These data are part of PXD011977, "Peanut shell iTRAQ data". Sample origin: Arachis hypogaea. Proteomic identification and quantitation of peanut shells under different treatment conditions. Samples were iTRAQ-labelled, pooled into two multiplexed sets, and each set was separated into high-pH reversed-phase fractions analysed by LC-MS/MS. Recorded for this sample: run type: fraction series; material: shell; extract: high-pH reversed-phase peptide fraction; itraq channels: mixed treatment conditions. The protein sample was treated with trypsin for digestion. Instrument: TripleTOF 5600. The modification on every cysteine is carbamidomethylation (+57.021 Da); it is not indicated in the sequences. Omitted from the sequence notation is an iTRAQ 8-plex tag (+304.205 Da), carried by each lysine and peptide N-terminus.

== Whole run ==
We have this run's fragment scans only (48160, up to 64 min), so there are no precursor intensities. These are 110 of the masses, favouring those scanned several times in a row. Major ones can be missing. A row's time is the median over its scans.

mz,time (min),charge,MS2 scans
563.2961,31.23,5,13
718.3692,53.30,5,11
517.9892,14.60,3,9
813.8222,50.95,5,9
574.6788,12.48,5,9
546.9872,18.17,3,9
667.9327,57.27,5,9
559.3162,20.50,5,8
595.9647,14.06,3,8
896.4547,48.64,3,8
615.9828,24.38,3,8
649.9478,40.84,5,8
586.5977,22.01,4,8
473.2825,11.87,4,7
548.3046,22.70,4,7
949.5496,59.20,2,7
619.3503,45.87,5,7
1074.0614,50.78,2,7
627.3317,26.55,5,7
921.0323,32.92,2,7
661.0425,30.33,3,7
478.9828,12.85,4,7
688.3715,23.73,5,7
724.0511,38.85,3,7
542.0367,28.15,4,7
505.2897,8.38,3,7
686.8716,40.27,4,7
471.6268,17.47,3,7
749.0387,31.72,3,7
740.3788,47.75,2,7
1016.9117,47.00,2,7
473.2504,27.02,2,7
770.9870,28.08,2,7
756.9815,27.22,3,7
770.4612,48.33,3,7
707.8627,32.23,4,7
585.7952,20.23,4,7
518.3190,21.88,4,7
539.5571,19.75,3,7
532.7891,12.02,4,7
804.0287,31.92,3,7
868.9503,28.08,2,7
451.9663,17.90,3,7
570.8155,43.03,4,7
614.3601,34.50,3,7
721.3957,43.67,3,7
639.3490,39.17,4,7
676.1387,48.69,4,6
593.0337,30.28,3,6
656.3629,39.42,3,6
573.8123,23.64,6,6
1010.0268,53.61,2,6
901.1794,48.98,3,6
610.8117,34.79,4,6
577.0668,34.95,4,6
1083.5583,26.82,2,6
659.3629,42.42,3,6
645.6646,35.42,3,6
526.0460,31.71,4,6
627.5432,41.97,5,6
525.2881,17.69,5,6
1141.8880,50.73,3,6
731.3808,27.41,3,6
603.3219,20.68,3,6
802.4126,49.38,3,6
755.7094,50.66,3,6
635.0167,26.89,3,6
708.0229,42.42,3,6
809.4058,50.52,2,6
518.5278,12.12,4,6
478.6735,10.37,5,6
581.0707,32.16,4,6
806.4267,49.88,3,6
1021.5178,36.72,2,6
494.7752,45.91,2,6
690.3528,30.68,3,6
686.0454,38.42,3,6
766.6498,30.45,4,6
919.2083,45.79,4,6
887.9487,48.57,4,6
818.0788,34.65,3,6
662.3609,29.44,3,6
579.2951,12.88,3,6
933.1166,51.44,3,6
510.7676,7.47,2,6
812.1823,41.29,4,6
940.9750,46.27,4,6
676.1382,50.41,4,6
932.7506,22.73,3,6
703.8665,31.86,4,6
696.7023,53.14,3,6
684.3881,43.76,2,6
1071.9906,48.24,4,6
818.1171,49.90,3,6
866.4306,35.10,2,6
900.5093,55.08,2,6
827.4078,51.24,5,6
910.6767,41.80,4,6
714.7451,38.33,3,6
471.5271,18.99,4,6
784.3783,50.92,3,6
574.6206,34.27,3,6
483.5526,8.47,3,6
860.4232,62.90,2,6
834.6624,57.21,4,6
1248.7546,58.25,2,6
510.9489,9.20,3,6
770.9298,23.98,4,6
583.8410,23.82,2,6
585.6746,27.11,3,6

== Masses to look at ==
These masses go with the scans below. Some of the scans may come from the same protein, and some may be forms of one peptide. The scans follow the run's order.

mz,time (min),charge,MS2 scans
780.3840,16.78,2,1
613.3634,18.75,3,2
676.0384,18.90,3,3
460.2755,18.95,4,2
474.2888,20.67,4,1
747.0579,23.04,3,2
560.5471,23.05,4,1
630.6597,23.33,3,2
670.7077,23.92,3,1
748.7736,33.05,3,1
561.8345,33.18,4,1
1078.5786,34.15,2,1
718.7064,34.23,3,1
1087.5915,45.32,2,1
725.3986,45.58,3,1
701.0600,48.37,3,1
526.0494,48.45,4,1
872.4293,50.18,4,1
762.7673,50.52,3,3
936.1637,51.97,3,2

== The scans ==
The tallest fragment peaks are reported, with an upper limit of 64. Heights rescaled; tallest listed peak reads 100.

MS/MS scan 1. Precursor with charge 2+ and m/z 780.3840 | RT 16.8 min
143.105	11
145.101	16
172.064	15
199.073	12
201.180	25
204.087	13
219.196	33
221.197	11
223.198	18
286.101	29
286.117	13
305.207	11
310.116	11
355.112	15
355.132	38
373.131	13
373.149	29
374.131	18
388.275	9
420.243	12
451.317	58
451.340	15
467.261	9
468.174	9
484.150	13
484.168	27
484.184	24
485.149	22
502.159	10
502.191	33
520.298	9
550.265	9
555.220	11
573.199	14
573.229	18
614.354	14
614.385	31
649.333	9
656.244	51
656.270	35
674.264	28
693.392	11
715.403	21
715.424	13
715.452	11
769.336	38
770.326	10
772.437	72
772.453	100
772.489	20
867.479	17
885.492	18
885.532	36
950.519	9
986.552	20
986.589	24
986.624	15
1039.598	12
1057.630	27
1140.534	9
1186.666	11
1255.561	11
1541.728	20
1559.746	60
Shortlist: no confident match

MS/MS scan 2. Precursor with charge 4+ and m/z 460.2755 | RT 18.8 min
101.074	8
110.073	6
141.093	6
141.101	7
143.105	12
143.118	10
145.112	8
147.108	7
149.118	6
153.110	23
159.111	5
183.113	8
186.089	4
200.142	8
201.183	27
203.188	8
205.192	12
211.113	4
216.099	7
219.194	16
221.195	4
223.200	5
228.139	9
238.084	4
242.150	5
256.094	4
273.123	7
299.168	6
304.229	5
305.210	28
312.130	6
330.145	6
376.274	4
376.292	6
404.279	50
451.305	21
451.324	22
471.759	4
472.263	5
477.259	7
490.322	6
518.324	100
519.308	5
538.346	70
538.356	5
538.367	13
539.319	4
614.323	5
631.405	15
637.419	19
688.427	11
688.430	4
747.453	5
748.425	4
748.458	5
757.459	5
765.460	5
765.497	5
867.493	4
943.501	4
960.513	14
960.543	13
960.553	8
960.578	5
Shortlist:
1. VNLGSQGLQVSK (confident, 99%)
From: a variant or close relative of NADP-dependent oxidoreductase domain-containing protein (Ahy_A06g027506, A0A445CNX1)
Marked peaks: internal QG = 186.089, internal SQ = 216.099, internal LQ = 242.150, cleaved tag = 305.210, a1+ = 376.292, b1+ = 404.279, y1+ = 451.324, a2+ = 490.322, b2+ = 518.324, y2+ = 538.346, b3+ = 631.405, y3+ = 637.419, b4+ = 688.430, y4-H2O+ = 747.453, y4-NH3+ = 748.458, b5-H2O+ = 757.459, b7-NH3+ = 943.501, b7+ = 960.543

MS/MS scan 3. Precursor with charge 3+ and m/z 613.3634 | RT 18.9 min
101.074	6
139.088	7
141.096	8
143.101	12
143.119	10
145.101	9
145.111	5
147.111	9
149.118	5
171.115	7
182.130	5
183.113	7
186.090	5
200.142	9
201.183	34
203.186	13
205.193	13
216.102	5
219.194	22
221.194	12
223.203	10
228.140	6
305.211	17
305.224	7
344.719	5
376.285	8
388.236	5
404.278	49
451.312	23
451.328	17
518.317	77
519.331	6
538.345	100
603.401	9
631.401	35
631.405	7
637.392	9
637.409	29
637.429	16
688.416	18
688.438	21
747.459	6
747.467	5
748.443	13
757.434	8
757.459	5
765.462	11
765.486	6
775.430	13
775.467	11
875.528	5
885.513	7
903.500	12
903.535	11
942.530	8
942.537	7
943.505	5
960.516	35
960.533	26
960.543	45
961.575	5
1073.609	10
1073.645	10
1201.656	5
The same neutral mass as scan 2, in a different charge state and at about the same time. Shared peaks include scan 2's b1+, b2+, b3+, b4+, b7+, y2+ and y3+.
Shortlist:
1. VNLGSQGLQVSK (confident, 99%)
From: a variant or close relative of NADP-dependent oxidoreductase domain-containing protein (Ahy_A06g027506, A0A445CNX1)
Marked peaks: cleaved tag = 305.211, a1+ = 376.285, b1+ = 404.278, y1+ = 451.312, b2+ = 518.317, y2+ = 538.345, a3+ = 603.401, b3+ = 631.405, y3+ = 637.409, b4+ = 688.438, a5+ = 747.459, y4-H2O+ = 747.467, y4-NH3+ = 748.443, b5-H2O+ = 757.459, y4+ = 765.486, b5+ = 775.467, b6-H2O+ = 885.513, b6+ = 903.535, b7-H2O+ = 942.530, b7-NH3+ = 943.505, b7+ = 960.543, b8+ = 1073.609, b9+ = 1201.656

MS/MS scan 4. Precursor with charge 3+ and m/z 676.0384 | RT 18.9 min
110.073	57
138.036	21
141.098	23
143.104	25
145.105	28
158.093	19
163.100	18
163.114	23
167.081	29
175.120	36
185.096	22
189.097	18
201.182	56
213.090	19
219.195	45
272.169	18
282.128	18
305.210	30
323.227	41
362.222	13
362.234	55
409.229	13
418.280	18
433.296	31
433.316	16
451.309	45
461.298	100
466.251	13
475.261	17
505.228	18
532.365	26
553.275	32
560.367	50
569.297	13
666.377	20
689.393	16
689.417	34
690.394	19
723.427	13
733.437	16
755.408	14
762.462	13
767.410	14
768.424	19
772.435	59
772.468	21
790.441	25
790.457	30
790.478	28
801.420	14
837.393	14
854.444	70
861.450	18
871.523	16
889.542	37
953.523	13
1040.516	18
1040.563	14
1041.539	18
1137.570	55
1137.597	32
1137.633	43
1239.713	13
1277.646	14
Shortlist:
1. GVVETVPSVSTLSGHPR (confident, 99%)
From: NADP-dependent oxidoreductase domain-containing protein (Ahy_A06g027506, A0A445CNX1)
Marked peaks: imm H = 110.073, y1-NH3+ = 158.093, y1+ = 175.120, y2+ = 272.169, cleaved tag = 305.210, b1+ = 362.234, y3+ = 409.229, b2+ = 461.298, y4+ = 466.251, y5+ = 553.275, b3+ = 560.367, y11++ = 569.297, y6+ = 666.377, b4+ = 689.417, a5+ = 762.462, y7+ = 767.410, b5+ = 790.457, y8+ = 854.444, b6-H2O+ = 871.523, b6+ = 889.542, y9+ = 953.523, y10+ = 1040.563, y11+ = 1137.597

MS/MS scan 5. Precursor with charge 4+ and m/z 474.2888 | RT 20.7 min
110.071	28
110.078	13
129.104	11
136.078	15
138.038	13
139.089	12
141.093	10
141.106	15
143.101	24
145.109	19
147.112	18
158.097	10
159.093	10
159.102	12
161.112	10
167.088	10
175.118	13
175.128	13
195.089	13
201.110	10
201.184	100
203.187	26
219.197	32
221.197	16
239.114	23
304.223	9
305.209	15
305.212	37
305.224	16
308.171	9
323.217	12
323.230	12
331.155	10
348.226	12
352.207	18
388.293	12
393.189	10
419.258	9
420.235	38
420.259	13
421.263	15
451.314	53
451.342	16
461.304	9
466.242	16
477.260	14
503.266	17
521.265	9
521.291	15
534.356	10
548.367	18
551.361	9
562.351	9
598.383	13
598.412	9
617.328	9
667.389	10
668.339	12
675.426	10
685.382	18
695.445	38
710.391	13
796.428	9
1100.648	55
Shortlist:
1. DTFKVPFK (probable, 95%)
From: DUF642 domain-containing protein (Ahy_A08g040392, A0A445BZF1)
Marked peaks: cleaved tag = 305.212, y3++ = 348.226, b1+ = 420.235, y1+ = 451.314, b2-H2O+ = 503.266, b2+ = 521.291, y2+ = 598.383, b3+ = 668.339, y3+ = 695.445, b4+ = 1100.648

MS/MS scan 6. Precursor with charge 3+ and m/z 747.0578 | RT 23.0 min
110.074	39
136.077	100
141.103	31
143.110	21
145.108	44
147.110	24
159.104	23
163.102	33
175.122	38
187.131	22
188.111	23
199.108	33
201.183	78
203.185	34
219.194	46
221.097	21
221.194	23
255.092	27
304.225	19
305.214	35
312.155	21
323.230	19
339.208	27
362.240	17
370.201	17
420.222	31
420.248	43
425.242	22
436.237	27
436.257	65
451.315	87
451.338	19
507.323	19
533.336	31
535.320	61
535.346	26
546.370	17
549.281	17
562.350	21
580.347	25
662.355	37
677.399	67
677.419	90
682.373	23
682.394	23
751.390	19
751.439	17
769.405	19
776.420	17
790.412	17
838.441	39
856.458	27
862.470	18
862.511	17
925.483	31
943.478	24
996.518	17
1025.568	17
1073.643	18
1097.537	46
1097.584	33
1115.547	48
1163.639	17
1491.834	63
Shortlist:
1. MVFSSSATVYGQPEK (confident, 99%)
From: UDP-glucose 4-epimerase (Ahy_A03g012521, A0A445DTQ4)
Marked peaks: imm Y = 136.077, cleaved tag = 305.214, y3++ = 339.208, b1+ = 436.257, y1+ = 451.315, a2+ = 507.323, b2+ = 535.320, y2-H2O+ = 562.350, y3+ = 677.419, b3+ = 682.394, b5-H2O+ = 838.441, b5+ = 856.458, b6-H2O+ = 925.483, b6+ = 943.478, b7-H2O+ = 996.518, y6+ = 1025.568

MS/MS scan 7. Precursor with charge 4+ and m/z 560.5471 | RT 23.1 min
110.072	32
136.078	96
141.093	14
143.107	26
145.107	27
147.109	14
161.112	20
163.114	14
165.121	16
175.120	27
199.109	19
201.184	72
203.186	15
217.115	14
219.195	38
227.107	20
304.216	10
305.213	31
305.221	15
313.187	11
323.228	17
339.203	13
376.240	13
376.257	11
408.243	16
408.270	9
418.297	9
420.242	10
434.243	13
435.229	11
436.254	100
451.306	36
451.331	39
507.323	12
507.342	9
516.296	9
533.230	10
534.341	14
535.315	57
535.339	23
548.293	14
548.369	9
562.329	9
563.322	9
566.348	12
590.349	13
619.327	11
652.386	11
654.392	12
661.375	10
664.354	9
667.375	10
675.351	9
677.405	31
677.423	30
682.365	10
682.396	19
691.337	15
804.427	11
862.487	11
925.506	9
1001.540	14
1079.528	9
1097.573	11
Same neutral mass as scan 6, in a different charge state and at about the same time. Recurring here: scan 6's b1+, b2+, b3+, y1+, y3+ and y3++.
Shortlist:
1. MVFSSSATVYGQPEK (probable, 90%)
From: UDP-glucose 4-epimerase (Ahy_A03g012521, A0A445DTQ4)
Marked peaks: imm Y = 136.078, y3++ = 339.203, b1+ = 436.254, y1+ = 451.306, a2+ = 507.323, b2+ = 535.315, y2-NH3+ = 563.322, a3+ = 654.392, y3+ = 677.405, b3+ = 682.396, y5+ = 862.487, b8-H2O+ = 1097.573

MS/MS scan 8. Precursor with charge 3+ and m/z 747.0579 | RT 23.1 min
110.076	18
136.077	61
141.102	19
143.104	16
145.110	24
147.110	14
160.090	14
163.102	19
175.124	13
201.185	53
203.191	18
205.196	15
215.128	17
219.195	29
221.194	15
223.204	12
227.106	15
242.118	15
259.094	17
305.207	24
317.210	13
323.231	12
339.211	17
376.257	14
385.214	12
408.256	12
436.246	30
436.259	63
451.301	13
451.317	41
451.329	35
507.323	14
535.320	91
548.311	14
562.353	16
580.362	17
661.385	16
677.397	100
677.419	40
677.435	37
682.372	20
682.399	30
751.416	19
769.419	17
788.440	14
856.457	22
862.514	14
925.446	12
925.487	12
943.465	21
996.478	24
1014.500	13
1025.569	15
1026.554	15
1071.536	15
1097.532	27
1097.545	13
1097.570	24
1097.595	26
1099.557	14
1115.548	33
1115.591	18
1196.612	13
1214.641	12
The same precursor as scan 6 and at about the same time. Shared peaks include that scan's b1+, b2+, b3+, b5+, y1+, y3+, y3++ and y6+.
Shortlist:
1. MVFSSSATVYGQPEK (confident, 99%)
From: UDP-glucose 4-epimerase (Ahy_A03g012521, A0A445DTQ4)
Marked peaks: imm Y = 136.077, y3++ = 339.211, a1+ = 408.256, b1+ = 436.259, y1+ = 451.317, a2+ = 507.323, b2+ = 535.320, y2-H2O+ = 562.353, y2+ = 580.362, y3+ = 677.419, b3+ = 682.399, b4-H2O+ = 751.416, b4+ = 769.419, y4-NH3+ = 788.440, b5+ = 856.457, b6-H2O+ = 925.487, y6+ = 1025.569, b8-H2O+ = 1097.570, b8+ = 1115.591, b9-H2O+ = 1196.612, b9+ = 1214.641

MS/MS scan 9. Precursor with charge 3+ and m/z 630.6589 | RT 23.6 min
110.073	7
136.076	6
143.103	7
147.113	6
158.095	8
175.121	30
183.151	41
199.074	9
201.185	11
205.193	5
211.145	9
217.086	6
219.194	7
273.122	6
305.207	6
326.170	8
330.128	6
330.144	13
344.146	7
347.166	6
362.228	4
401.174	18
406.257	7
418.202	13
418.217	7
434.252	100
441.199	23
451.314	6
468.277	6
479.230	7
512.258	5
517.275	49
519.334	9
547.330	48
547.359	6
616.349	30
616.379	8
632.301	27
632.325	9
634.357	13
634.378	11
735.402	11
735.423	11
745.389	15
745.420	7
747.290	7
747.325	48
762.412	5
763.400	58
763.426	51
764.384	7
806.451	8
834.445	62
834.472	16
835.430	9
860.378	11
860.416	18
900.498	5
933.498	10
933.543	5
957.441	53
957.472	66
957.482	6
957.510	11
Shortlist:
1. EISEAVPIDDVAGDR (confident, 99%)
From: NADP-dependent oxidoreductase domain-containing protein (Ahy_A06g027506, A0A445CNX1)
Marked peaks: y1-NH3+ = 158.095, y1+ = 175.121, internal PI-CO = 183.151, internal PI = 211.145, y2-NH3+ = 273.122, internal PID = 326.170, internal DDV = 330.128, y3-NH3+ = 330.144, internal IDD = 344.146, y3+ = 347.166, y4-NH3+ = 401.174, a1+ = 406.257, y4+ = 418.202, b1+ = 434.252, internal PIDD = 441.199, y9++ = 479.230, y5+ = 517.275, a2+ = 519.334, b2+ = 547.330, b3-H2O+ = 616.349, y6+ = 632.301, b3+ = 634.378, a4+ = 735.423, b4-H2O+ = 745.389, y7+ = 747.325, b4+ = 763.426, a5+ = 806.451, b5+ = 834.445, y8+ = 860.416, y9+ = 957.472

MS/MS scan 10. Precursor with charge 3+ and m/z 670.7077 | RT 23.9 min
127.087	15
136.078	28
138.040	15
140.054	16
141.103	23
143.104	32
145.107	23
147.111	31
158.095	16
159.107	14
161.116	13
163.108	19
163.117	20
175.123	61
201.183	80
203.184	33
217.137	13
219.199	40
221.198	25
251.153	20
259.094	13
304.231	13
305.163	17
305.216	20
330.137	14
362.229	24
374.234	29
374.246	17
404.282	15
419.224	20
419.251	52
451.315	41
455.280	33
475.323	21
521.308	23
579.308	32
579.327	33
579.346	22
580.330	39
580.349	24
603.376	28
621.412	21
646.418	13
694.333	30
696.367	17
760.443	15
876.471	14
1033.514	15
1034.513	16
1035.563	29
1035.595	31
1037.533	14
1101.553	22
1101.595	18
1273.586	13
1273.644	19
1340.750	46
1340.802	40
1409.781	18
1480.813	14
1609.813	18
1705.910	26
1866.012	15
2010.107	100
Shortlist:
1. KGDIEEEAELLR (probable, 90%)
From: MINDY deubiquitinase domain-containing protein (Ahy_B05g079158, A0A444Z918)
Marked peaks: y1-NH3+ = 158.095, y1+ = 175.123, cleaved tag = 305.216, b3++ = 455.280, y9+ = 1101.595, y11+ = 1273.644, b7+ = 1409.781, b8+ = 1480.813, b10-NH3+ = 1705.910

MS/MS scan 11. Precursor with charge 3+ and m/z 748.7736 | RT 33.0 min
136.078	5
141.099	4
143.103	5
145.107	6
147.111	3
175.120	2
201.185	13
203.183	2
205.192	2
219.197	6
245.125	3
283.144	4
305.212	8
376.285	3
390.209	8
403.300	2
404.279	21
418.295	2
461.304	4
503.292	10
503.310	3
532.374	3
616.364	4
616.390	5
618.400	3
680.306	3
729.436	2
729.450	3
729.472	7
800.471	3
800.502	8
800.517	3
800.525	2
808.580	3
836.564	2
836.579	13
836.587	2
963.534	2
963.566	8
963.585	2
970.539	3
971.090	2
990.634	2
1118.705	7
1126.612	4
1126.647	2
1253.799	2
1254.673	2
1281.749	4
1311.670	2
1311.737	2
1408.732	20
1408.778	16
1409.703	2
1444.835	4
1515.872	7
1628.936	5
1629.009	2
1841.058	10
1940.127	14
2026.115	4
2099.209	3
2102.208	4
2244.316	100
Shortlist:
1. VKPGQYYALILGASR (confident, 99%)
From: DUF642 domain-containing protein (Ahy_A08g040392, A0A445BZF1)
Marked peaks: imm Y = 136.078, y1+ = 175.120, y2-NH3+ = 245.125, cleaved tag = 305.212, a1+ = 376.285, y4+ = 390.209, b1+ = 404.279, y5+ = 503.292, y6+ = 616.390, internal PGQYYA = 680.306, y7+ = 729.472, y8+ = 800.502, a2+ = 808.580, b2+ = 836.579, y9+ = 963.566, b5+ = 1118.705, y10+ = 1126.612, y11+ = 1254.673, y13+ = 1408.778, b7+ = 1444.835, b8+ = 1515.872, b9+ = 1628.936, y14+ = 1841.058, precursor+ = 2244.316

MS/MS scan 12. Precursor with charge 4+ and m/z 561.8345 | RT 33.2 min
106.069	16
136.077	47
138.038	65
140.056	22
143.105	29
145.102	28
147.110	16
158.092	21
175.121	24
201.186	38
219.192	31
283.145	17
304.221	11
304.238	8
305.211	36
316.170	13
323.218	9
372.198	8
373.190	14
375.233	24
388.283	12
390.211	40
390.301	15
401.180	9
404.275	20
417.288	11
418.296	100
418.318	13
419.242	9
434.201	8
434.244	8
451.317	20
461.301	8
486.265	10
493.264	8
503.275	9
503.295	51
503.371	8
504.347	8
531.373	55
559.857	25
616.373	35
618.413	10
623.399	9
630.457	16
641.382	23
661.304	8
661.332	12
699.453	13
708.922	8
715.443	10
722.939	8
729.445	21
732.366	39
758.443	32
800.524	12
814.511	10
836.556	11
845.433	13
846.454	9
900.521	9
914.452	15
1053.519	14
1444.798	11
The same neutral mass as scan 11, at another charge and at about the same time. The peaks in common include scan 11's b1+, y1+, y4+ and y5+.
Shortlist:
1. VKPGQYYALILGASR (confident, 99%)
From: DUF642 domain-containing protein (Ahy_A08g040392, A0A445BZF1)
Marked peaks: imm Y = 136.077, y1-NH3+ = 158.092, y1+ = 175.121, cleaved tag = 305.211, y4-H2O+ = 372.198, y4-NH3+ = 373.190, y4+ = 390.211, b1+ = 404.275, y5-NH3+ = 486.265, y5+ = 503.295, b5++ = 559.857, y6+ = 616.373, b6++ = 641.382, internal KPGQ = 715.443, b8++ = 758.443

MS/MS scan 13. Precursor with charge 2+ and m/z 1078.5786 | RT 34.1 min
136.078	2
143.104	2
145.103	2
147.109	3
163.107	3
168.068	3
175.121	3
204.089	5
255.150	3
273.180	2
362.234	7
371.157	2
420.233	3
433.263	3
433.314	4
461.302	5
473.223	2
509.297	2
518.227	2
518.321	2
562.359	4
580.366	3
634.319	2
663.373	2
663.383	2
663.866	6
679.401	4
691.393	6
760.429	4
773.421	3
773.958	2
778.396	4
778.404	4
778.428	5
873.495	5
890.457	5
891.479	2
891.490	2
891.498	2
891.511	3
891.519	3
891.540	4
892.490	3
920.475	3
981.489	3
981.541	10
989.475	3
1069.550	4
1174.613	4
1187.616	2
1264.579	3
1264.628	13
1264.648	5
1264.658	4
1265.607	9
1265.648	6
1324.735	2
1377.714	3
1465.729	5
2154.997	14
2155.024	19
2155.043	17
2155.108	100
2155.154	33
Shortlist:
1. GVTESIPAN(+0.98)SFLAYQPR picked at isotope +1 (likely, 80%)
From: NADP-dependent oxidoreductase domain-containing protein (Ahy_A06g027506, A0A445CNX1), if the peptide is right
Marked peaks: imm Y = 136.078, y1+ = 175.121, y2-NH3+ = 255.150, b1+ = 362.234, a2+ = 433.314, b2+ = 461.302, b3+ = 562.359, y5+ = 634.319, b4+ = 691.393, b5-H2O+ = 760.429, b5+ = 778.428, b6-H2O+ = 873.495, b6+ = 891.511, precursor-NH3++ = 1069.550, b9+ = 1174.613, y11+ = 1264.628, y12+ = 1377.714

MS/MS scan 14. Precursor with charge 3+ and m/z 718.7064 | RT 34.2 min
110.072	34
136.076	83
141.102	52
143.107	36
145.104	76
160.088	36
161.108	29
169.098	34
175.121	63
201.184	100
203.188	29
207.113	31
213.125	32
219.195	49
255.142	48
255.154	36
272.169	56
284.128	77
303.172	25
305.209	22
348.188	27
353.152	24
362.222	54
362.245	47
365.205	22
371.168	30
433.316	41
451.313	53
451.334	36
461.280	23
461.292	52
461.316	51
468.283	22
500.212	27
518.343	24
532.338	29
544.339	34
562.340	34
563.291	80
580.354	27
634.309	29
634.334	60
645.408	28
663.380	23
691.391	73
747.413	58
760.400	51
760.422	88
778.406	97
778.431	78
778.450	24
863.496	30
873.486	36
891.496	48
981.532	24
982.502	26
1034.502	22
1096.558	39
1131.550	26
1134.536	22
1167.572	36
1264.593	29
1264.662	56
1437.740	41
Shortlist:
1. GVTESIPANSFLAYQPR (probable, 90%)
From: NADP-dependent oxidoreductase domain-containing protein (Ahy_A06g027506, A0A445CNX1)
Marked peaks: imm Y = 136.076, y1+ = 175.121, y2-NH3+ = 255.142, y2+ = 272.169, cleaved tag = 305.209, internal SFL = 348.188, a2+ = 433.316, b3-H2O+ = 544.339, b3+ = 562.340, y4+ = 563.291, y5+ = 634.334, b4+ = 691.391, y6+ = 747.413, b5-H2O+ = 760.422, b5+ = 778.431, b6-H2O+ = 873.486, b6+ = 891.496, y8+ = 981.532

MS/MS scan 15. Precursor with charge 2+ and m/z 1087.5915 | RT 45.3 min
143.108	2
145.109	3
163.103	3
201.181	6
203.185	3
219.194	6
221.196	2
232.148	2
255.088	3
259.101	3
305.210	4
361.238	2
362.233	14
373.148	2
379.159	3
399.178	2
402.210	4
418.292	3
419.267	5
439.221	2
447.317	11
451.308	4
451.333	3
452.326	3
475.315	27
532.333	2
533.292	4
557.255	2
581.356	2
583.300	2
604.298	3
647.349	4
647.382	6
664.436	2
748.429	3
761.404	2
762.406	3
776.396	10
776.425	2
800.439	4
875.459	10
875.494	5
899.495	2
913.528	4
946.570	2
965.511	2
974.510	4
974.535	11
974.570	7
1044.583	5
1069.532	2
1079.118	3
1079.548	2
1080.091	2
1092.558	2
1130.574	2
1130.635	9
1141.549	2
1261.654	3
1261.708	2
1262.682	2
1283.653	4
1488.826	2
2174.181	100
Shortlist:
1. GIPNNLMPYIQQVAVGR (probable, 90%)
From: UDP-glucose 4-epimerase (Ahy_A03g012521, A0A445DTQ4)
Marked peaks: cleaved tag = 305.210, b1+ = 362.233, a2+ = 447.317, b2+ = 475.315, b6+ = 913.528, b7+ = 1044.583, y10+ = 1130.635, y11+ = 1261.654, y13+ = 1488.826

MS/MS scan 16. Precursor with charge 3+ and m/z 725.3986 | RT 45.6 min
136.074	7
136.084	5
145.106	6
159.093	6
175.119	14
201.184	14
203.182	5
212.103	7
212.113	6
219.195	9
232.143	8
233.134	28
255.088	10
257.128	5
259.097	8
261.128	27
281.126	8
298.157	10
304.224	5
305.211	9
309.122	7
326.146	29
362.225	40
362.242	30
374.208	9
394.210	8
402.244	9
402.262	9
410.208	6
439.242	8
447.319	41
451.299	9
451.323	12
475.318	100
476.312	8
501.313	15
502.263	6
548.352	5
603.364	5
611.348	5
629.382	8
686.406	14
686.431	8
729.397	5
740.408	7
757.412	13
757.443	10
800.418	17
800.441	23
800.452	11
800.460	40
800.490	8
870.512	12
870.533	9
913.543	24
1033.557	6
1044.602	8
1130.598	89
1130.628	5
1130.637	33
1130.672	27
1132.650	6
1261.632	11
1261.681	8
Same neutral mass as scan 15, in a different charge state and at about the same time. Shared peaks include that scan's b2+, b6+, b7+, y10+ and y11+.
Shortlist:
1. GIPNNLMPYIQQVAVGR (confident, 99%)
From: UDP-glucose 4-epimerase (Ahy_A03g012521, A0A445DTQ4)
Marked peaks: imm Y = 136.074, y1+ = 175.119, y2+ = 232.143, cleaved tag = 305.211, internal PNN = 326.146, internal PYI = 374.208, y4+ = 402.244, a2+ = 447.319, b2+ = 475.318, y5+ = 501.313, y6+ = 629.382, b4+ = 686.406, internal PYIQQV = 729.397, y7-NH3+ = 740.408, y7+ = 757.443, b5+ = 800.460, y8+ = 870.512, b6+ = 913.543, b7+ = 1044.602, y10+ = 1130.628, y11+ = 1261.681

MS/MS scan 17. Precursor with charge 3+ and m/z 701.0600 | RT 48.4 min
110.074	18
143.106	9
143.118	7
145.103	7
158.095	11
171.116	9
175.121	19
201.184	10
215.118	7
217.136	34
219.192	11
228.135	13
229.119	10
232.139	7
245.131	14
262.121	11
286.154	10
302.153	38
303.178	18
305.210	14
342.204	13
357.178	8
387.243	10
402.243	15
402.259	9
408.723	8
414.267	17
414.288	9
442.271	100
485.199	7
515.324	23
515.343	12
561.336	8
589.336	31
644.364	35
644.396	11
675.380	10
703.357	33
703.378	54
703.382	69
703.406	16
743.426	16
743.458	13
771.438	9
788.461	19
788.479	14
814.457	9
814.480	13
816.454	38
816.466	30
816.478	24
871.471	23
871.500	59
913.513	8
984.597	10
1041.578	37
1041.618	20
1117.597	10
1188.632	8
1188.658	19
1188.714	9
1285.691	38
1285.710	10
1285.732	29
Shortlist:
1. HFNIPFGLGAVELVAGR (confident, 99%)
From: DUF642 domain-containing protein (Ahy_A08g040392, A0A445BZF1)
Marked peaks: imm H = 110.074, y1-NH3+ = 158.095, y1+ = 175.121, internal NI = 228.135, internal VE = 229.119, y2+ = 232.139, y3-NH3+ = 286.154, y3+ = 303.178, cleaved tag = 305.210, internal VEL = 342.204, internal GAVE = 357.178, y4+ = 402.243, b1+ = 442.271, y5+ = 515.324, a2+ = 561.336, b2+ = 589.336, y6+ = 644.364, a3+ = 675.380, b3+ = 703.382, y7+ = 743.426, y8+ = 814.480, b4+ = 816.466, y9+ = 871.500, b5+ = 913.513, y10+ = 984.597, y11+ = 1041.618, b7+ = 1117.597, y12+ = 1188.658, y13+ = 1285.732

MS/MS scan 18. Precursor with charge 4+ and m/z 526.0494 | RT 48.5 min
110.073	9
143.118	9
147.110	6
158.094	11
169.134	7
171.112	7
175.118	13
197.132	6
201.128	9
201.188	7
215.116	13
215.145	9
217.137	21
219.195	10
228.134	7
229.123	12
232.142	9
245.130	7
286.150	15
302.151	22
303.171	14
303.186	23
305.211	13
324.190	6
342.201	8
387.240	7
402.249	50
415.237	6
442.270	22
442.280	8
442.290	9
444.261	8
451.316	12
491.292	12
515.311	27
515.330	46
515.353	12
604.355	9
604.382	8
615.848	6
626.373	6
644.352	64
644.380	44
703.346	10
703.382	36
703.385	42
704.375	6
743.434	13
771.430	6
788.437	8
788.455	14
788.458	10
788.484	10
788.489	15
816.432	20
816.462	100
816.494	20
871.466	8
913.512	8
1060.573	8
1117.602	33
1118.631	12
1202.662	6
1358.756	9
The same neutral mass as scan 17, at another charge and at about the same time. Shared peaks include scan 17's b4+, b5+, b7+, y1+, y2+, y4+, y5+ and y7+.
Shortlist:
1. HFNIPFGLGAVELVAGR (confident, 99%)
From: DUF642 domain-containing protein (Ahy_A08g040392, A0A445BZF1)
Marked peaks: imm H = 110.073, internal GL-CO = 143.118, y1-NH3+ = 158.094, internal GL = 171.112, y1+ = 175.118, y2-NH3+ = 215.116, internal NI = 228.134, y2+ = 232.142, internal PF = 245.130, y3-NH3+ = 286.150, cleaved tag = 305.211, internal VEL-H2O = 324.190, internal VEL = 342.201, y4+ = 402.249, b1+ = 442.270, y5+ = 515.330, b8++ = 615.848, y6-H2O+ = 626.373, b9++ = 644.352, y6+ = 644.380, b3+ = 703.382, y7+ = 743.434, b4+ = 816.462, b5+ = 913.512, b6+ = 1060.573, b7+ = 1117.602, b10+ = 1358.756

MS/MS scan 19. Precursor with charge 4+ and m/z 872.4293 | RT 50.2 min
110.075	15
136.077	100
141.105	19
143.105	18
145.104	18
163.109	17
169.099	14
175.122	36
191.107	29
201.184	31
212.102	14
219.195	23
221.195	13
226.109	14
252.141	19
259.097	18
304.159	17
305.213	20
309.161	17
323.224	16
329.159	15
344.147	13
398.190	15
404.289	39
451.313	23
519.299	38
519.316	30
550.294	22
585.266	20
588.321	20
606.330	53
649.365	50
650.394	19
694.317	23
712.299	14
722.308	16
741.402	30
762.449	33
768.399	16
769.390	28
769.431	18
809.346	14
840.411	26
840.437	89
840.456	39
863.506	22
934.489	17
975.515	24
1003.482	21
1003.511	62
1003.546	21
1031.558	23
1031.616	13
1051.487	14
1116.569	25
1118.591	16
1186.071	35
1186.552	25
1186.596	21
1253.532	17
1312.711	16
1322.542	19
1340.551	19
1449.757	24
Shortlist:
1. VDSYAYLPPNFEHSIESDSPATIVVFER (probable, 90%)
From: Cupin type-2 domain-containing protein (Ahy_B01g053506, A0A445ARW1)
Marked peaks: imm Y = 136.077, y1+ = 175.122, y2+ = 304.159, cleaved tag = 305.213, b2+ = 519.316, y4+ = 550.294, internal PPNFE = 585.266, b3-H2O+ = 588.321, b3+ = 606.330, y5+ = 649.365, internal PNFEHS = 712.299, a4+ = 741.402, y6+ = 762.449, b4+ = 769.390, b5+ = 840.437, y7+ = 863.506, b6+ = 1003.511, b7+ = 1116.569, y21++ = 1186.071

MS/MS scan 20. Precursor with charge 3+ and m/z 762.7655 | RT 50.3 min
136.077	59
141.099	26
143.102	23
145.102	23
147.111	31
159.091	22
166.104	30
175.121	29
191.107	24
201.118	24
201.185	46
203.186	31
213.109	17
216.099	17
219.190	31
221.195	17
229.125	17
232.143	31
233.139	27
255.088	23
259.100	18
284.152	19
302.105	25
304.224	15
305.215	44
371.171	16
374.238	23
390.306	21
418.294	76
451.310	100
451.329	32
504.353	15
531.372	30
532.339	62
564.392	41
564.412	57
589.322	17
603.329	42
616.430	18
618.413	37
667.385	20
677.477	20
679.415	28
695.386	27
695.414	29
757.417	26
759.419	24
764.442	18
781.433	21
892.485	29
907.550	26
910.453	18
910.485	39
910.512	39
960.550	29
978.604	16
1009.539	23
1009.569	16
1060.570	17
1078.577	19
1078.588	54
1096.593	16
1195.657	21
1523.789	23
Shortlist:
1. LNYSQVSVLADDILK (confident, 99%)
From: ATP synthase subunit gamma (Ahy_A10g047851, A0A445B3M2)
Marked peaks: imm Y = 136.077, cleaved tag = 305.215, a1+ = 390.306, b1+ = 418.294, y1+ = 451.310, a2+ = 504.353, b2+ = 532.339, y2+ = 564.412, y3+ = 677.477, b3+ = 695.414, b5-H2O+ = 892.485, y5+ = 907.550, b5+ = 910.485, y6-H2O+ = 960.550, b6+ = 1009.569, b7-H2O+ = 1078.588, b7+ = 1096.593, b8+ = 1195.657

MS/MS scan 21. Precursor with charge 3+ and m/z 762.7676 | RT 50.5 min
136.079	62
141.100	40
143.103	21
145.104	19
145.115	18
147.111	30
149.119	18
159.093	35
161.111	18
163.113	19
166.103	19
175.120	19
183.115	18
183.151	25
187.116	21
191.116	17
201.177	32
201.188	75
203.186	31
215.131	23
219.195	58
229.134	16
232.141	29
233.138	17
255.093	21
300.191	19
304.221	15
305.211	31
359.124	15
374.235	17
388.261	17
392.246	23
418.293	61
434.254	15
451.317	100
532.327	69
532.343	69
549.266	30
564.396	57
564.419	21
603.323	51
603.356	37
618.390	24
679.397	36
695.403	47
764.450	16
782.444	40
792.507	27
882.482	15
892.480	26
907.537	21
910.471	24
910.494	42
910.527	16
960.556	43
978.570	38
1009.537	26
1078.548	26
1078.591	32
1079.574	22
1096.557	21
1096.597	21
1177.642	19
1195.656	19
Same precursor as scan 20 and at about the same time. Shared peaks include that scan's b1+, b2+, b3+, b5+, b7+, b8+, y1+ and y5+.
Shortlist:
1. LNYSQVSVLADDILK (confident, 99%)
From: ATP synthase subunit gamma (Ahy_A10g047851, A0A445B3M2)
Marked peaks: internal SVL = 300.191, cleaved tag = 305.211, b1+ = 418.293, y1+ = 451.317, b2+ = 532.343, y2+ = 564.396, b3+ = 695.403, b4+ = 782.444, y4+ = 792.507, b5-H2O+ = 892.480, y5+ = 907.537, b5+ = 910.494, y6-H2O+ = 960.556, y6+ = 978.570, b7-H2O+ = 1078.591, b7-NH3+ = 1079.574, b7+ = 1096.597, b8-H2O+ = 1177.642, b8+ = 1195.656

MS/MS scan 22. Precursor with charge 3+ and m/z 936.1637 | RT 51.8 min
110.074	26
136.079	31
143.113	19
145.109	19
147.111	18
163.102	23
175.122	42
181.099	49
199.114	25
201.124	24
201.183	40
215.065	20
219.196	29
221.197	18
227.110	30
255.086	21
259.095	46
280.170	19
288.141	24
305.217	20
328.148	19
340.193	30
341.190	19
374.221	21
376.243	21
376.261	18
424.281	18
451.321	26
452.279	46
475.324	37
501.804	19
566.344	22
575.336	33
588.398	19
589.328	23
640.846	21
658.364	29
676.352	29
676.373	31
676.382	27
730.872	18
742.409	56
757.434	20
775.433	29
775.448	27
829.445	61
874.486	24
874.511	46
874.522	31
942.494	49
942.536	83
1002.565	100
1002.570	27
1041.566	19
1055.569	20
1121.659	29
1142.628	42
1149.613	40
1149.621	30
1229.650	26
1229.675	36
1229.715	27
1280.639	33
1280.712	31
Shortlist:
1. FHSVVQFMPTVSTVLSPEIVER (confident, 99%)
From: ATP synthase subunit gamma (Ahy_A10g047851, A0A445B3M2)
Marked peaks: imm H = 110.074, y1+ = 175.122, a1+ = 424.281, b1+ = 452.279, b8++ = 640.846, b3-H2O+ = 658.364, b3+ = 676.373, y6+ = 742.409, b4-H2O+ = 757.434, b4+ = 775.448, y7+ = 829.445, b5+ = 874.511, y8+ = 942.536, b6+ = 1002.565, y10+ = 1142.628, b7+ = 1149.621, y11+ = 1229.675

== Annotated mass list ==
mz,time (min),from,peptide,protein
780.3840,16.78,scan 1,unknown,-
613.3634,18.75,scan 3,VNLGSQGLQVSK,a variant or close relative of NADP-dependent oxidoreductase domain-containing protein (A0A445CNX1)
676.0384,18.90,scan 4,GVVETVPSVSTLSGHPR,NADP-dependent oxidoreductase domain-containing protein (A0A445CNX1)
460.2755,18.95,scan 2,VNLGSQGLQVSK,a variant or close relative of NADP-dependent oxidoreductase domain-containing protein (A0A445CNX1)
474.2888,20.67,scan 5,DTFKVPFK,DUF642 domain-containing protein (A0A445BZF1)
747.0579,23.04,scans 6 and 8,MVFSSSATVYGQPEK,UDP-glucose 4-epimerase (A0A445DTQ4)
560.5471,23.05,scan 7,MVFSSSATVYGQPEK,UDP-glucose 4-epimerase (A0A445DTQ4)
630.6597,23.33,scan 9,EISEAVPIDDVAGDR,NADP-dependent oxidoreductase domain-containing protein (A0A445CNX1)
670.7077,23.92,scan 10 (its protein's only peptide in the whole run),KGDIEEEAELLR,MINDY deubiquitinase domain-containing protein (A0A444Z918) (rests on one peptide)
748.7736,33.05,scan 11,VKPGQYYALILGASR,DUF642 domain-containing protein (A0A445BZF1)
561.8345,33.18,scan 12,VKPGQYYALILGASR,DUF642 domain-containing protein (A0A445BZF1)
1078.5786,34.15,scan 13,GVTESIPAN(+0.98)SFLAYQPR picked at isotope +1 (uncertain),"NADP-dependent oxidoreductase domain-containing protein (A0A445CNX1), if the peptide is right"
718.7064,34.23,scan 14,GVTESIPANSFLAYQPR,NADP-dependent oxidoreductase domain-containing protein (A0A445CNX1)
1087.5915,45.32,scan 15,GIPNNLMPYIQQVAVGR,UDP-glucose 4-epimerase (A0A445DTQ4)
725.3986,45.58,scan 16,GIPNNLMPYIQQVAVGR,UDP-glucose 4-epimerase (A0A445DTQ4)
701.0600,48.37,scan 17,HFNIPFGLGAVELVAGR,DUF642 domain-containing protein (A0A445BZF1)
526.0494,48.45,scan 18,HFNIPFGLGAVELVAGR,DUF642 domain-containing protein (A0A445BZF1)
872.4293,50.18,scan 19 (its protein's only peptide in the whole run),VDSYAYLPPNFEHSIESDSPATIVVFER,Cupin type-2 domain-containing protein (A0A445ARW1) (rests on one peptide)
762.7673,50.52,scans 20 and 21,LNYSQVSVLADDILK,ATP synthase subunit gamma (A0A445B3M2)
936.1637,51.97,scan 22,FHSVVQFMPTVSTVLSPEIVER,ATP synthase subunit gamma (A0A445B3M2)

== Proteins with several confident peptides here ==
- Scans 2, 3, 4, 9 and 14: 4 peptides of NADP-dependent oxidoreductase domain-containing protein (Ahy_A06g027506, A0A445CNX1) or of its close relatives. Scan 13 may belong here too.
- Scans 5, 11, 12, 17 and 18: 3 peptides of DUF642 domain-containing protein (Ahy_A08g040392, A0A445BZF1). These scans cover residues 103-117, 248-264 and 306-313 of its 367 residues.
- Scans 6, 7, 8, 15 and 16: 2 peptides of UDP-glucose 4-epimerase (Ahy_A03g012521, A0A445DTQ4). These scans cover residues 128-142 and 203-219 of its 350 residues.
- Scans 20, 21 and 22: 2 peptides of ATP synthase subunit gamma (Ahy_A10g047851, A0A445B3M2). These scans cover residues 173-187 and 201-222 of its 321 residues.